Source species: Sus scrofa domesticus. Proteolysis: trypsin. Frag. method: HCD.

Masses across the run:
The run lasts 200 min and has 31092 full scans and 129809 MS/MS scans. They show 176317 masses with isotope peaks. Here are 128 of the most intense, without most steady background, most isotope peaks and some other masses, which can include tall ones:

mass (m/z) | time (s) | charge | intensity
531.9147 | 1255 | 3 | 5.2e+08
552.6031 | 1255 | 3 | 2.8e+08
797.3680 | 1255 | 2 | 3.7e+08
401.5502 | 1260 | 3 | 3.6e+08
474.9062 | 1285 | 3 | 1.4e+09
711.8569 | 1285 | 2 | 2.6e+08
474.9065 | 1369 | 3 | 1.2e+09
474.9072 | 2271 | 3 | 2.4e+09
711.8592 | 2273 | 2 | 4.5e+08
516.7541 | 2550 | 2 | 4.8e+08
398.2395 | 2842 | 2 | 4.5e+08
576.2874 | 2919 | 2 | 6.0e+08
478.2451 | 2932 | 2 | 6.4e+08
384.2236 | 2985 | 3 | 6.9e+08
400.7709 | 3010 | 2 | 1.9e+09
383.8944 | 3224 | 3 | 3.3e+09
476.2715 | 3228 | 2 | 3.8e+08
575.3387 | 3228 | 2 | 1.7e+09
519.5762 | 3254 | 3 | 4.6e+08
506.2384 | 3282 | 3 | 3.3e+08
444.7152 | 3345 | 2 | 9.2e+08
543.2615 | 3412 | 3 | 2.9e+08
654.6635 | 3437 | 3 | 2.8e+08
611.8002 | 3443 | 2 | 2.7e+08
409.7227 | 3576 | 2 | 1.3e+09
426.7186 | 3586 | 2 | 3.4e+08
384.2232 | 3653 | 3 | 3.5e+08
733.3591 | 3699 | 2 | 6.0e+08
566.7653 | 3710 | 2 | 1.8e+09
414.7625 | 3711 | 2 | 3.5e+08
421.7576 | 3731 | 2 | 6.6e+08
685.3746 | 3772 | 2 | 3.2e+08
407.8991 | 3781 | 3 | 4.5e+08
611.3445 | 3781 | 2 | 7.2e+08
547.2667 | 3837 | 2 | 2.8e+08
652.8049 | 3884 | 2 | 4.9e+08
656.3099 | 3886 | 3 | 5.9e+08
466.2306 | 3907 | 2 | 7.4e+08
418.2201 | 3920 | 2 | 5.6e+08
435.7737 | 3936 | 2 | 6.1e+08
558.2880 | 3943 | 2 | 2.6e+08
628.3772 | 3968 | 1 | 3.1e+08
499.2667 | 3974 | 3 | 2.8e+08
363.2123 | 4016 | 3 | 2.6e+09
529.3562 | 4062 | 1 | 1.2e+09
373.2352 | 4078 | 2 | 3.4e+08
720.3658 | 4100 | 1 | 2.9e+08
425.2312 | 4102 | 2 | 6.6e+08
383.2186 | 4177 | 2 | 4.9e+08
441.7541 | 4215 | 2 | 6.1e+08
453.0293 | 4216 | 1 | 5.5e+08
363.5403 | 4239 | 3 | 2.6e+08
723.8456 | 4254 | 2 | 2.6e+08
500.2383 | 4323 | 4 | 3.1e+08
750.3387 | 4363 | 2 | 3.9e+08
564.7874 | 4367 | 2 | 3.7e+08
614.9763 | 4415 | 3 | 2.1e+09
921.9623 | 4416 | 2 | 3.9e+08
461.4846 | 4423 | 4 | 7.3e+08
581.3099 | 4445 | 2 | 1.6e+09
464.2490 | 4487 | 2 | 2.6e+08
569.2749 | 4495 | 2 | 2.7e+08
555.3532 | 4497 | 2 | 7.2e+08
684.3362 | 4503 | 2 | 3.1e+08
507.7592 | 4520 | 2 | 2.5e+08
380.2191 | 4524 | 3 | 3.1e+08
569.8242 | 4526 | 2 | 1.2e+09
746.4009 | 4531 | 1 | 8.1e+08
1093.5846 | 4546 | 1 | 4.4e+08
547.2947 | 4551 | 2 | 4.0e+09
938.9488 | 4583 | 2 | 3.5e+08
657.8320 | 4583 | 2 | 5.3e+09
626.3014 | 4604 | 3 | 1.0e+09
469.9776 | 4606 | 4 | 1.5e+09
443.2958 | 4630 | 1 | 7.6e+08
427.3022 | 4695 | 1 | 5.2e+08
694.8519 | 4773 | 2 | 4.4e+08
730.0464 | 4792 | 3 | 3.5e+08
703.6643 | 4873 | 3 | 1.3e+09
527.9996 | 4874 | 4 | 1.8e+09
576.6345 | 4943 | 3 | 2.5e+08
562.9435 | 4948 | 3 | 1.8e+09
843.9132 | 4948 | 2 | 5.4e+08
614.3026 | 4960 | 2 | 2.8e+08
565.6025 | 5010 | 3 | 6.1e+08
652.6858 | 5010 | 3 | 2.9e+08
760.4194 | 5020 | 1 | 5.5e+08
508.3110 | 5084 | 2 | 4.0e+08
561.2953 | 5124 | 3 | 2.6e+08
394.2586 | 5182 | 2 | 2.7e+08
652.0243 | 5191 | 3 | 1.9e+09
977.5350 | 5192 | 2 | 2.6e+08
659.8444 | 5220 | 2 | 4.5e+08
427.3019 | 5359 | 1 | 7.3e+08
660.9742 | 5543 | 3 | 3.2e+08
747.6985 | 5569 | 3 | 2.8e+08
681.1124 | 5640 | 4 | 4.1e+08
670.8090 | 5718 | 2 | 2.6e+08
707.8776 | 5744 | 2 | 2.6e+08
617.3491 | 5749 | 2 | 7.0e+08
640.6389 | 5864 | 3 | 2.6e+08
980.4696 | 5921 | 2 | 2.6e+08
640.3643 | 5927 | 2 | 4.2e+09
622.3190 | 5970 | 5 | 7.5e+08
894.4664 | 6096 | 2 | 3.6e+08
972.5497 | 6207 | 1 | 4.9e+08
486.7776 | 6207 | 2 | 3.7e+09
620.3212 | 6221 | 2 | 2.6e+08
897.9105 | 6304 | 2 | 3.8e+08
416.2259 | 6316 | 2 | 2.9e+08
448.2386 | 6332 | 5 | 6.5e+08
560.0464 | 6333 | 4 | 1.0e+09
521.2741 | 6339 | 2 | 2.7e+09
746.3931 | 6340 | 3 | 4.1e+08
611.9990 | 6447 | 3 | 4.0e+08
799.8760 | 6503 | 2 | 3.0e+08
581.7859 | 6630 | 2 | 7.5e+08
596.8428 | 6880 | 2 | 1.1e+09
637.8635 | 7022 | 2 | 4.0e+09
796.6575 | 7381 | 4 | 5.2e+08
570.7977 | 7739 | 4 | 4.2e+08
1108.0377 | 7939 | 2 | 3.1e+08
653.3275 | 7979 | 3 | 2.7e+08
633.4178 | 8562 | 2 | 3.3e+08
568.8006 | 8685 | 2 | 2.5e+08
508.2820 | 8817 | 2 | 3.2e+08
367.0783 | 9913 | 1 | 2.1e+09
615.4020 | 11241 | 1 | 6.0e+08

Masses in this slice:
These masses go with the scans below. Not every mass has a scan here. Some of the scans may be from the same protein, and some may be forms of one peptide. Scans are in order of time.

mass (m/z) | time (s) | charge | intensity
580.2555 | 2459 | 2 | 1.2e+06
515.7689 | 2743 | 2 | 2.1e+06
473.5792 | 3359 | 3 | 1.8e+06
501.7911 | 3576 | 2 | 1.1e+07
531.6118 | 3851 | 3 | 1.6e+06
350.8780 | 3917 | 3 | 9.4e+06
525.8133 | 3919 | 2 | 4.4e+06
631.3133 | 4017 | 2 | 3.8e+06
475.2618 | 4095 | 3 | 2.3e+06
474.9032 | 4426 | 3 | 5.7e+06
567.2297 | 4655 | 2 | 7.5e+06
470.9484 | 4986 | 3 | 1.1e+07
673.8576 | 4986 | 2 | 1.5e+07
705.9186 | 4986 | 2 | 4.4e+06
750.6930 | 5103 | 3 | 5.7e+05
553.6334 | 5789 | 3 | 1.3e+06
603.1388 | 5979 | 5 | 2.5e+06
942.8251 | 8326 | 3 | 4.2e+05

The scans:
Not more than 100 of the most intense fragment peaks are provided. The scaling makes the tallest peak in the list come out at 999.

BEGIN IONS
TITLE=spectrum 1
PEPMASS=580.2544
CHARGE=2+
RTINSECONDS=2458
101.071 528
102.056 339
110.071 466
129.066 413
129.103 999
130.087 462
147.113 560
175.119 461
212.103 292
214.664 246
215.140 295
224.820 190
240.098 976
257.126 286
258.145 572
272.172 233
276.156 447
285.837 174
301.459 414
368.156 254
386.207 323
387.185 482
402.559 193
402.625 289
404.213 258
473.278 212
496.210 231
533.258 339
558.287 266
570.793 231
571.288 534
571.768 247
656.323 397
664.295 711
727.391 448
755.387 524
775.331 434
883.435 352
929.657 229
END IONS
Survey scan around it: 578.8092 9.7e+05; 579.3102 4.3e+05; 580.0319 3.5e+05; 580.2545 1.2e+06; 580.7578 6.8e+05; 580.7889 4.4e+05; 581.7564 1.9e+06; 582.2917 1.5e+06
Sequence: [-17.0265]-QQQQMEQEK
How sure: 0.99
Competing matches: none
Assignments:
- 147.113: y1
- 276.156: y2
- 404.213: y3
- 533.258: y4
- 664.295: y5
- 240.098: b2
- 368.156: b3
- 496.210: b4
- 129.103: y1-H2O
- 130.087: y1-NH3
- 258.145: y2-H2O
- 386.207: y3-H2O
- 387.185: y3-NH3
- 775.331: y6-NH3
- 212.103: a2
- 257.126: int(QQ)
- 101.071: imm(Q)
- 102.056: imm(E)

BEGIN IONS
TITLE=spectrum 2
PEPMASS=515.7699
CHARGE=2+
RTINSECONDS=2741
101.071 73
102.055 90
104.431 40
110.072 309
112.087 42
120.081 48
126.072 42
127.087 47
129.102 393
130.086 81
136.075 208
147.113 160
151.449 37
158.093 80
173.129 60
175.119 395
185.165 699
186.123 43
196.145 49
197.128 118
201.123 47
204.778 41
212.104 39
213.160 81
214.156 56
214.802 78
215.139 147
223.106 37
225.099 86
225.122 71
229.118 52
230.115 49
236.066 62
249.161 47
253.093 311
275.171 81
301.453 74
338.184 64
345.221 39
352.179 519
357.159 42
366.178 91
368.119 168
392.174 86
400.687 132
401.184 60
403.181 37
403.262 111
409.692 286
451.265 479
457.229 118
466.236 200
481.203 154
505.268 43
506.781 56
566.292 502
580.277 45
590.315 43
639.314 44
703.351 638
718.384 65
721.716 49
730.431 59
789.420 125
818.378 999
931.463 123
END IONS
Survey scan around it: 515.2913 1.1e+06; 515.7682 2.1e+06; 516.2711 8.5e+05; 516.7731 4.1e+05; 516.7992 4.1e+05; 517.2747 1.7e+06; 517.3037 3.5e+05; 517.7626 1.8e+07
Sequence: VIDHDLYR
How sure: 0.99
Competing matches: none
Assignments:
- 175.119: y1
- 338.184: y2
- 451.265: y3
- 566.292: y4
- 703.351: y5
- 352.179: y5 2+
- 818.378: y6
- 409.692: y6 2+
- 931.463: y7
- 466.236: y7 2+
- 213.160: b2
- 580.277: b5
- 158.093: y1-NH3
- 400.687: y6-H2O 2+
- 401.184: y6-NH3 2+
- 457.229: y7-H2O 2+
- 185.165: a2
- 201.123: int(ID-CO)
- 225.099: int(DH-CO)
- 229.118: int(ID)
- 253.093: int(DH)
- 366.178: int(IDH)
- 368.119: int(DHD)
- 481.203: int(IDHD)
- 110.072: imm(H)
- 112.087: imm(R-NH3)
- 136.075: imm(Y)

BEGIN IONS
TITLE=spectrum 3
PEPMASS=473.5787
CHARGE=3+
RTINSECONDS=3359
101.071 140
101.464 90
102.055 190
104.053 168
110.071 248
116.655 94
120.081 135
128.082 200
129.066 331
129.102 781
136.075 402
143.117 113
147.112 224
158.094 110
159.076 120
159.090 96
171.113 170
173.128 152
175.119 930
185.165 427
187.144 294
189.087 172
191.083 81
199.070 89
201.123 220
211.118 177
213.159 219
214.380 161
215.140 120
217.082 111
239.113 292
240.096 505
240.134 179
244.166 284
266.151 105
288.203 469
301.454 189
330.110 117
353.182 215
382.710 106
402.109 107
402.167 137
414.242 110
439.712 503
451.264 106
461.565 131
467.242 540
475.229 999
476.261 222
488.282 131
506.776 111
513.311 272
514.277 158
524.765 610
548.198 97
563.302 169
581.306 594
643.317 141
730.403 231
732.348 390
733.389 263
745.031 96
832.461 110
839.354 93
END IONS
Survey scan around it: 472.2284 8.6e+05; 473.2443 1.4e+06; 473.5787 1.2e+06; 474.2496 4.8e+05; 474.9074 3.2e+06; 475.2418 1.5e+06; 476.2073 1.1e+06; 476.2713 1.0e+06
Sequence: QQLVASMEEARR via the M+1 peak
How sure: 0.99
Competing matches: none
Assignments:
- 175.119: y1
- 266.151: y4 2+
- 439.712: y7 2+
- 475.229: y8 2+
- 524.765: y9 2+
- 581.306: y10 2+
- 158.094: y1-NH3
- 514.277: y4-NH3
- 643.317: y5-NH3
- 239.113: b2-H2O
- 240.096: b2-NH3
- 353.182: b3-NH3
- 451.264: b4-H2O
- 101.071: a1
- 467.242: p-H2O 3+
- 102.055: imm(E)
- 104.053: imm(M)

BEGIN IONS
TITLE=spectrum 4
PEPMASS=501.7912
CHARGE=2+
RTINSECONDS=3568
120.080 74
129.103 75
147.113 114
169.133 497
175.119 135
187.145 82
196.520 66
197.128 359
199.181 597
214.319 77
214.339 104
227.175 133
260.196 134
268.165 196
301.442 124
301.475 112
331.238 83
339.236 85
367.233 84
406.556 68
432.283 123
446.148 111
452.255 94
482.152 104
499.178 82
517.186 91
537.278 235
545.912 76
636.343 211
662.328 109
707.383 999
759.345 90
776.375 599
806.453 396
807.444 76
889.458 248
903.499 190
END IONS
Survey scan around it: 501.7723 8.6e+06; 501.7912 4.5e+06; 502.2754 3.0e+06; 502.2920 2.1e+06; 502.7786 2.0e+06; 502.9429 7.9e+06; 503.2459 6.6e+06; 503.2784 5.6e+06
Sequence: VPVAVAYQR
How sure: 0.99
Competing matches: none
Assignments:
- 175.119: y1
- 537.278: y4
- 636.343: y5
- 707.383: y6
- 806.453: y7
- 903.499: y8
- 452.255: y8 2+
- 197.128: b2
- 367.233: b4
- 169.133: a2
- 339.236: a4
- 268.165: int(PVA)

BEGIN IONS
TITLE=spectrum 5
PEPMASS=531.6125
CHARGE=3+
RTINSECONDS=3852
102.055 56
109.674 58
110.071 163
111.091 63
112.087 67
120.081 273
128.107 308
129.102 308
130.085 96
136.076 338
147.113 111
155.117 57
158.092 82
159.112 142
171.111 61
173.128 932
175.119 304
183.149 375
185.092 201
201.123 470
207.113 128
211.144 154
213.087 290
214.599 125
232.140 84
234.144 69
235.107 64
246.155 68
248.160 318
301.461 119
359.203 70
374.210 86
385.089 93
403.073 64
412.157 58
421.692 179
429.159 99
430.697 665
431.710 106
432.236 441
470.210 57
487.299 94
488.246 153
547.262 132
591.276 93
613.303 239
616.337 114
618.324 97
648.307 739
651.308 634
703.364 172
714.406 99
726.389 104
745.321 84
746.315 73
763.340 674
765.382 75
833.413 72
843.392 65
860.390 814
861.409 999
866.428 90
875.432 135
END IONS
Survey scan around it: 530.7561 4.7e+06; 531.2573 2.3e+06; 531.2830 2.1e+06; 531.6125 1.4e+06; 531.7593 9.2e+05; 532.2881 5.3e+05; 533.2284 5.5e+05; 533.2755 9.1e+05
Sequence: ARQQELYSELQAR via the M+1 peak
How sure: 0.90
Competing matches: none
Assignments:
- 175.119: y1
- 246.155: y2
- 374.210: y3
- 487.299: y4
- 616.337: y5
- 703.364: y6
- 866.428: y7
- 613.303: b5
- 726.389: b6
- 158.092: y1-NH3
- 102.055: imm(E)
- 112.087: imm(R-NH3)
- 136.076: imm(Y)

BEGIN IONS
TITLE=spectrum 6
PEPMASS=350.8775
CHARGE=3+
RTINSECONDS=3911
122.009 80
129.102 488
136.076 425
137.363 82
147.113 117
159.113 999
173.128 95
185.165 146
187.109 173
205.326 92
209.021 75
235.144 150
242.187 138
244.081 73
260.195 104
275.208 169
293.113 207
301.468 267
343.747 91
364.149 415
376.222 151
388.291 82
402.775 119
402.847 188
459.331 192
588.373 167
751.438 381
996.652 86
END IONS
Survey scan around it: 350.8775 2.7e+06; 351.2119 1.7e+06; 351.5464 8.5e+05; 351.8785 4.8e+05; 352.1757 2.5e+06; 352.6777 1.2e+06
Sequence: LSVYEALKK
How sure: 0.99
Competing matches: none
Assignments:
- 147.113: y1
- 275.208: y2
- 388.291: y3
- 459.331: y4
- 588.373: y5
- 751.438: y6
- 376.222: y6 2+
- 129.102: y1-H2O
- 173.128: a2
- 364.149: int(YEA)
- 136.076: imm(Y)

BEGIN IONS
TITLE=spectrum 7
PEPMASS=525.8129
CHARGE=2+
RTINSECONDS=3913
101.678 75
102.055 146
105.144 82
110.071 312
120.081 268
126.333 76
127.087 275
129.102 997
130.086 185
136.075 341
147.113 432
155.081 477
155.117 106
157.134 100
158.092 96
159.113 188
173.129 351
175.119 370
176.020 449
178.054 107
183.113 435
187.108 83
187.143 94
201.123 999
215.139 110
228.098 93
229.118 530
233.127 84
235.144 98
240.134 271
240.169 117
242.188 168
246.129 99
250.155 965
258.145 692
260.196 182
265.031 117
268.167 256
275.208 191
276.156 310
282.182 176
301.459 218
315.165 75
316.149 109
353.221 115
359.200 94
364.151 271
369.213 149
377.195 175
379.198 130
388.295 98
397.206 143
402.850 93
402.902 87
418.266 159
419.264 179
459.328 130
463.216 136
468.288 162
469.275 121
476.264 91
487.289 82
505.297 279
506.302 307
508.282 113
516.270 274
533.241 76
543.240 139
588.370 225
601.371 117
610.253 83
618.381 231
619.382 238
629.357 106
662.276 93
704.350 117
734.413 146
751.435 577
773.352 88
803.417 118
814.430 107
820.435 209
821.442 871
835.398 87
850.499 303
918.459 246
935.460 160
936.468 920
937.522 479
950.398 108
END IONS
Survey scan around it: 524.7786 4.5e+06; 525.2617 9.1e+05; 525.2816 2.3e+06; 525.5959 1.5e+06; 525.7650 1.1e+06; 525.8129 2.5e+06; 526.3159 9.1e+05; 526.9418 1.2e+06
Same neutral mass as scan 6, at another charge and at about the same time. Shared peaks include scan 6's y1, y2, y3, y4, y5 and y6.
Sequence: LSVYEALKK
How sure: 0.99
Competing matches: none
Assignments:
- 147.113: y1
- 275.208: y2
- 388.295: y3
- 459.328: y4
- 588.370: y5
- 751.435: y6
- 850.499: y7
- 937.522: y8
- 469.275: y8 2+
- 201.123: b2
- 129.102: y1-H2O
- 130.086: y1-NH3
- 734.413: y6-NH3
- 183.113: b2-H2O
- 282.182: b3-H2O
- 173.129: a2
- 364.151: int(YEA)
- 463.216: int(VYEA)
- 102.055: imm(E)
- 136.075: imm(Y)

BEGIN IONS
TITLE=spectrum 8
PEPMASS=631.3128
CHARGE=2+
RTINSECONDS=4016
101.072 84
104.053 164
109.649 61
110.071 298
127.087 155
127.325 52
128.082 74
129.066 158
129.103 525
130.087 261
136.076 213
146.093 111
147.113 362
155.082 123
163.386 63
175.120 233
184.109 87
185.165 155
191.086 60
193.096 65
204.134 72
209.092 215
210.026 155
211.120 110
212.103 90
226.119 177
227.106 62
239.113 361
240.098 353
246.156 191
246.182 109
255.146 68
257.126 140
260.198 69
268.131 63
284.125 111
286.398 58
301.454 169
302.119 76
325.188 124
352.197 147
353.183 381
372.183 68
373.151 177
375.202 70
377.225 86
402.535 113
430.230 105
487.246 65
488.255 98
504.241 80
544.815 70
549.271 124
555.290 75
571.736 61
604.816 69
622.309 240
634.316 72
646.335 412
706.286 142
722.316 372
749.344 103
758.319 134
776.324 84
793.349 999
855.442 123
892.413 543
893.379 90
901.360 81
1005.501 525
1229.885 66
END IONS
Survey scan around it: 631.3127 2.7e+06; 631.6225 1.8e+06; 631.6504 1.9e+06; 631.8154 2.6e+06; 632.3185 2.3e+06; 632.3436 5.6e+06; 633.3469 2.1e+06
Sequence: QQLVASMEEAR
How sure: 0.99
Competing matches: none
Assignments:
- 175.120: y1
- 246.156: y2
- 375.202: y3
- 504.241: y4
- 722.316: y6
- 793.349: y7
- 892.413: y8
- 1005.501: y9
- 257.126: b2
- 776.324: y7-NH3
- 239.113: b2-H2O
- 240.098: b2-NH3
- 352.197: b3-H2O
- 353.183: b3-NH3
- 101.072: a1
- 622.309: p-H2O 2+
- 104.053: imm(M)

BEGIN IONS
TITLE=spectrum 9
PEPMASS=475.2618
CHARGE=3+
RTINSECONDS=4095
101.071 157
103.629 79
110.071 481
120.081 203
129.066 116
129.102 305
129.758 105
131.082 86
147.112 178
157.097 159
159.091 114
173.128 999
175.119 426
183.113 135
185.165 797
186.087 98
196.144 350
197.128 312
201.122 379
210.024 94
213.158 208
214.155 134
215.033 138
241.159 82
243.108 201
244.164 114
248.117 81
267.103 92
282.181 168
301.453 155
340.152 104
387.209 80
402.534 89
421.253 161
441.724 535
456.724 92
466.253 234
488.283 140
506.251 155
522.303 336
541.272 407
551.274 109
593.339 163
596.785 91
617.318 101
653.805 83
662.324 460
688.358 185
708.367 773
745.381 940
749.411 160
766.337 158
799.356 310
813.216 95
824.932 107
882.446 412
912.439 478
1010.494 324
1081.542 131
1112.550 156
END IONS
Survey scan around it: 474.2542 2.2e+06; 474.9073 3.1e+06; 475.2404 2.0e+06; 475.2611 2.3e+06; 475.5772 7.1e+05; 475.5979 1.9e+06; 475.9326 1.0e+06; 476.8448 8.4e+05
Sequence: IVVTVLEEHEQK
How sure: 0.90
Competing matches: none
Assignments:
- 147.112: y1
- 541.272: y4
- 799.356: y6
- 912.439: y7
- 456.724: y7 2+
- 506.251: y8 2+
- 1112.550: y9
- 213.158: b2
- 129.102: y1-H2O
- 185.165: a2
- 101.071: imm(Q)
- 110.071: imm(H)
Further peaks fit a co-eluting peptide: VGGQAGAHGAEALER (3+), giving b2 157.097, y1 175.119, y4 488.283, y5 617.318, y6 688.358, y7 745.381, y10 1010.494

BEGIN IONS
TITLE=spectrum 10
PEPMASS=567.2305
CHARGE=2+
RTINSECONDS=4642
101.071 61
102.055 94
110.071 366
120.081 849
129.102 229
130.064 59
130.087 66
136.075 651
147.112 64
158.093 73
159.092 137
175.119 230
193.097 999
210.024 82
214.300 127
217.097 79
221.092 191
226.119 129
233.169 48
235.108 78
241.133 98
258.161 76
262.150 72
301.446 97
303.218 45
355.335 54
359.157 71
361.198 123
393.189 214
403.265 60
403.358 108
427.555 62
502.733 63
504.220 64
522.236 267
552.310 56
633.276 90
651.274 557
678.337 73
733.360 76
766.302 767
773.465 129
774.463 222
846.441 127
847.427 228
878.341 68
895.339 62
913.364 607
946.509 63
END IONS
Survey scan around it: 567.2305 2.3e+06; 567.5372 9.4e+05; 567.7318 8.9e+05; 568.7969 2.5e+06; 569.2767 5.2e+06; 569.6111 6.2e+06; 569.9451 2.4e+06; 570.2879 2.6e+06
Sequence: GYFDEEMSR
How sure: 0.99
Competing matches: none
Assignments:
- 175.119: y1
- 262.150: y2
- 393.189: y3
- 522.236: y4
- 651.274: y5
- 766.302: y6
- 913.364: y7
- 221.092: b2
- 158.093: y1-NH3
- 504.220: y4-H2O
- 193.097: a2
- 102.055: imm(E)
- 120.081: imm(F)
- 136.075: imm(Y)

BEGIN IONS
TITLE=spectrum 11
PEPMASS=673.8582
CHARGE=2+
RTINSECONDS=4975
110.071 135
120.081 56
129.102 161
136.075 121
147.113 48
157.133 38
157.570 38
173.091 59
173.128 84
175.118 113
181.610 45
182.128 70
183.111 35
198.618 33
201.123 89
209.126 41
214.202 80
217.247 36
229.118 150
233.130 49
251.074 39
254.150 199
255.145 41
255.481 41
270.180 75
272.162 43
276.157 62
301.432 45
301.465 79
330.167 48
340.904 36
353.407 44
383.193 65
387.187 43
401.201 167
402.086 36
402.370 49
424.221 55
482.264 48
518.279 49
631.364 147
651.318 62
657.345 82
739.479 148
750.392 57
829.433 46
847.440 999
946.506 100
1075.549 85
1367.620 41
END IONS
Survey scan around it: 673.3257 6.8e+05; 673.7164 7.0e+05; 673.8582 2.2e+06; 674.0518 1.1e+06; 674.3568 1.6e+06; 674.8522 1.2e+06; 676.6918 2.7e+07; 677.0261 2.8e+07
Sequence: ATVEVPVGSFQGR
How sure: 0.99
Competing matches: none
Assignments:
- 175.118: y1
- 651.318: y6
- 750.392: y7
- 847.440: y8
- 424.221: y8 2+
- 946.506: y9
- 1075.549: y10
- 173.091: b2
- 272.162: b3
- 401.201: b4
- 829.433: y8-H2O
- 254.150: b3-H2O
- 383.193: b4-H2O
- 482.264: b5-H2O
- 173.128: int(TV-CO)
- 183.111: int(TV-H2O)
- 201.123: int(TV)
- 229.118: int(VE)
- 330.167: int(TVE)
- 120.081: imm(F)

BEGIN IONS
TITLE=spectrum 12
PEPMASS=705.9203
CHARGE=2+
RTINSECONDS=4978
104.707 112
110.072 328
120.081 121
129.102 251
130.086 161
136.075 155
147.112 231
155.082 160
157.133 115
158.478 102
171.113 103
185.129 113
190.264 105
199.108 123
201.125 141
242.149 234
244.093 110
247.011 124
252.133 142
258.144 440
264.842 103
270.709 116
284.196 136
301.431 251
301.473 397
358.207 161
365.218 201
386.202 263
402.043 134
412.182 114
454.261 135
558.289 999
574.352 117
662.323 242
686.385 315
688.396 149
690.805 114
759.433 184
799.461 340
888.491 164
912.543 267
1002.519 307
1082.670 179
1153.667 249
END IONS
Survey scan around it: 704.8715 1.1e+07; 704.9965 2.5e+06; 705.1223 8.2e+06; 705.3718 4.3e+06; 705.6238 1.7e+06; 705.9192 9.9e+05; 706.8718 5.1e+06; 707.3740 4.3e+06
Sequence: SGIAGLLLKPANEK
How sure: 0.99
Competing matches: none
Assignments:
- 147.112: y1
- 558.289: y5
- 686.385: y6
- 799.461: y7
- 912.543: y8
- 1082.670: y10
- 258.144: b3
- 386.202: b5
- 129.102: y1-H2O
- 130.086: y1-NH3
- 358.207: a5
- 242.149: int(GIA)
- 284.196: int(GLL)
- 412.182: int(PANE)
Further peaks fit a co-eluting peptide: EPALNEANLSNLK (2+), giving y5 574.352, y6 688.396, y7 759.433, y9 1002.519

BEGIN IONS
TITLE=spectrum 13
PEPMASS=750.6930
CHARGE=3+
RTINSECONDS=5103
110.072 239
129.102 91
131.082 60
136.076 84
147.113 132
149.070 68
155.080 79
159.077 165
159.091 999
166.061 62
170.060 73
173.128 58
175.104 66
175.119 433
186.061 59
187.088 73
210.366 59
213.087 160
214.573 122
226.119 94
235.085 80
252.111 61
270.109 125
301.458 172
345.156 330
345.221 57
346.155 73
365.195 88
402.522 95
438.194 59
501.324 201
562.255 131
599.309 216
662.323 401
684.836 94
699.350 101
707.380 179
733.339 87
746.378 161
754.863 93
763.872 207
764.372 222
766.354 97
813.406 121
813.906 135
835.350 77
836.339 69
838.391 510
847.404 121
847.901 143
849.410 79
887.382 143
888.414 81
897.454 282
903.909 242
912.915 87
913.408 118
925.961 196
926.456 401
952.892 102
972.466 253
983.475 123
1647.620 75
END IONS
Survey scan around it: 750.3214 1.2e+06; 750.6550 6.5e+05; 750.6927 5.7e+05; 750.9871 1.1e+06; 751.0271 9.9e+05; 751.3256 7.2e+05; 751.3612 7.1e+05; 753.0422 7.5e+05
Sequence: DAPDGPAVEAEPEHAFDGLRR via the M+1 peak
How sure: 0.90
Competing matches: none
Assignments:
- 175.119: y1
- 501.324: y4
- 599.309: y10 2+
- 699.350: y12 2+
- 763.872: y13 2+
- 813.406: y14 2+
- 897.454: y16 2+
- 925.961: y17 2+
- 983.475: y18 2+
- 754.863: y13-H2O 2+
- 159.077: a2
- 226.119: int(GPA)
- 270.109: int(PDG)
- 110.072: imm(H)
- 764.372: y13 2+ iso1
- 813.906: y14 2+ iso1
- 926.456: y17 2+ iso1

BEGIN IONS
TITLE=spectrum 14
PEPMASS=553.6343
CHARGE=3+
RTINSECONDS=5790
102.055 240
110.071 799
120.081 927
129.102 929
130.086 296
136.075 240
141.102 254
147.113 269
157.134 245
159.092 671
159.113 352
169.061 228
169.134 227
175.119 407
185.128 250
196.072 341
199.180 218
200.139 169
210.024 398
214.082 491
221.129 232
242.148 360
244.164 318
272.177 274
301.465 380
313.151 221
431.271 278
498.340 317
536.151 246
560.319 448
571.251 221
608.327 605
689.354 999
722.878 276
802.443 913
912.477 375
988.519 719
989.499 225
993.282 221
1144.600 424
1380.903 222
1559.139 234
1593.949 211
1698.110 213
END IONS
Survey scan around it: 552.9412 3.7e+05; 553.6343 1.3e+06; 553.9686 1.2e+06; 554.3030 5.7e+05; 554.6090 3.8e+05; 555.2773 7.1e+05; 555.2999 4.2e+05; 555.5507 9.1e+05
Sequence: GSSVIAGVWLEEAGRK
How sure: 0.99
Competing matches: none
Assignments:
- 147.113: y1
- 431.271: y4
- 560.319: y5
- 689.354: y6
- 802.443: y7
- 988.519: y8
- 1144.600: y10
- 608.327: y11 2+
- 129.102: y1-H2O
- 130.086: y1-NH3
- 214.082: b3-H2O
- 313.151: b4-H2O
- 242.148: int(IAG)
- 102.055: imm(E)
- 159.092: imm(W)

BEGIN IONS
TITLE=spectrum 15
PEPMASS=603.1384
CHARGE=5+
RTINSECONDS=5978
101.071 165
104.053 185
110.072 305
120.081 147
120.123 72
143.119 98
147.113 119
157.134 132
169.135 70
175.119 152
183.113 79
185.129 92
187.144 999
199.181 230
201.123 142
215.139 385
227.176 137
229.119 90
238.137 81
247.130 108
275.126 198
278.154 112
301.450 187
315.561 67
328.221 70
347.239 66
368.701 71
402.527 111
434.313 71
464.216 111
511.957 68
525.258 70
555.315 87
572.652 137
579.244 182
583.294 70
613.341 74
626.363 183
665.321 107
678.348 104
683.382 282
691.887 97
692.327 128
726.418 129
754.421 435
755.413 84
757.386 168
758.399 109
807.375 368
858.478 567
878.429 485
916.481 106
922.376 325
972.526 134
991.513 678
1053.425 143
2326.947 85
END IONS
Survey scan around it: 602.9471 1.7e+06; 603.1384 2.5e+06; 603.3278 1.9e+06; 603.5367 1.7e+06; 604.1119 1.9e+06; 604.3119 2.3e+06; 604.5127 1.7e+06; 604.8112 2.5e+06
Sequence: LLEAQIATGGIIDPVHSHRVPVAVAYQR via the M+1 peak
How sure: 0.90
Competing matches: none
Assignments:
- 175.119: y1
- 691.887: y12 2+
- 572.652: y15 3+
- 972.526: y17 2+
- 227.176: b2
- 555.315: b5
- 858.478: b17 2+
- 683.382: y12-NH3 2+
- 199.181: a2
- 328.221: a3
- 101.071: imm(Q)
- 110.072: imm(H)

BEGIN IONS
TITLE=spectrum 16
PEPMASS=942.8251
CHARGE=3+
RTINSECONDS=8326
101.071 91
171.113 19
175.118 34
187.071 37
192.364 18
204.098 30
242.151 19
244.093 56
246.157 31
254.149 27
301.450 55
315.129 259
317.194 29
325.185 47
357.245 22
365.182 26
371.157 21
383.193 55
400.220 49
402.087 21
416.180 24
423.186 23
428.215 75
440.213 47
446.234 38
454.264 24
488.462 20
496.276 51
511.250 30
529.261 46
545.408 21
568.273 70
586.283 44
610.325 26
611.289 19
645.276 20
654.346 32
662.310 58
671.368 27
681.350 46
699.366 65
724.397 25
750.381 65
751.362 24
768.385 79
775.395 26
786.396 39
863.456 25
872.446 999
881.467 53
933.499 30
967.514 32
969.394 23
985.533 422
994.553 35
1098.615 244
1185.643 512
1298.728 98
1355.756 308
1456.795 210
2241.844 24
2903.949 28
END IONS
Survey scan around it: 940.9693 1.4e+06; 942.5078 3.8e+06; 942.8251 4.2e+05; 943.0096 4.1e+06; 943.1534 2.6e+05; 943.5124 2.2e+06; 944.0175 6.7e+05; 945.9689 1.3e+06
Sequence: QLQQQC[+57.0215]RADQLTGLSLLPLSEEAAR via the M+1 peak
How sure: 0.98
Competing matches: none
Assignments:
- 175.118: y1
- 246.157: y2
- 317.194: y3
- 446.234: y4
- 662.310: y6
- 775.395: y7
- 872.446: y8
- 985.533: y9
- 1098.615: y10
- 1185.643: y11
- 1298.728: y12
- 1355.756: y13
- 1456.795: y14
- 242.151: b2
- 645.276: y6-NH3
- 428.215: y8-NH3 2+
- 967.514: y9-H2O
- 933.499: y18-H2O 2+
- 101.071: a1
- 171.113: int(GL)
- 187.071: int(AD)
- 244.093: int(DQ)
- 315.129: int(ADQ)
- 400.220: int(QLTG)

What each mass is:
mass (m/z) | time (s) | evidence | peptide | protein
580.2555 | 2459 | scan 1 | [-17.0265]-QQQQMEQEK | Plectin (A0A480IPA8)
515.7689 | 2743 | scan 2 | VIDHDLYR | Plectin (A0A480IPA8)
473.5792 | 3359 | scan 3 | QQLVASMEEARR via the M+1 peak | Plectin (A0A480IPA8)
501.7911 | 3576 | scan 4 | VPVAVAYQR | Plectin (A0A480IPA8)
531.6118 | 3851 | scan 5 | ARQQELYSELQAR via the M+1 peak | Plectin (A0A480IPA8)
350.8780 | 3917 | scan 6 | LSVYEALKK | Plectin (A0A480IPA8)
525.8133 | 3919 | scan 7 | LSVYEALKK | Plectin (A0A480IPA8)
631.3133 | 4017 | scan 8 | QQLVASMEEAR | Plectin (A0A480IPA8)
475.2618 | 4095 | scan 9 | IVVTVLEEHEQK | Plectin (A0A480IPA8)
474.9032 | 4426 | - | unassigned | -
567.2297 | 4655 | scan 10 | GYFDEEMSR | Plectin (A0A480IPA8)
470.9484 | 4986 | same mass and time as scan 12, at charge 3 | SGIAGLLLKPANEK | Plectin (A0A480IPA8)
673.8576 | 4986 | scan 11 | ATVEVPVGSFQGR | Plectin (A0A480IPA8)
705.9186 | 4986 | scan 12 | SGIAGLLLKPANEK | Plectin (A0A480IPA8)
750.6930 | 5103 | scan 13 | DAPDGPAVEAEPEHAFDGLRR via the M+1 peak | Plectin (A0A480IPA8)
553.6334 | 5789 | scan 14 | GSSVIAGVWLEEAGRK | Plectin (A0A480IPA8)
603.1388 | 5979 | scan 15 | LLEAQIATGGIIDPVHSHRVPVAVAYQR via the M+1 peak | Plectin (A0A480IPA8)
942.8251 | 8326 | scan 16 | QLQQQC[+57.0215]RADQLTGLSLLPLSEEAAR via the M+1 peak | Plectin (A0A480IPA8)

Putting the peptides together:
- Scans 1, 2, 3, 4, 5, 6, 7, 8, 9, 10, 11, 12, 13, 14, 15 and 16: 15 peptides of Plectin (A0A480IPA8). These scans cover residues 2521-2541, 2615-2635, 2680-2693, 2789-2825, 2942-2953, 2975-2982, 3006-3030, 3178-3215 and 3221-3233 of its 4531 residues.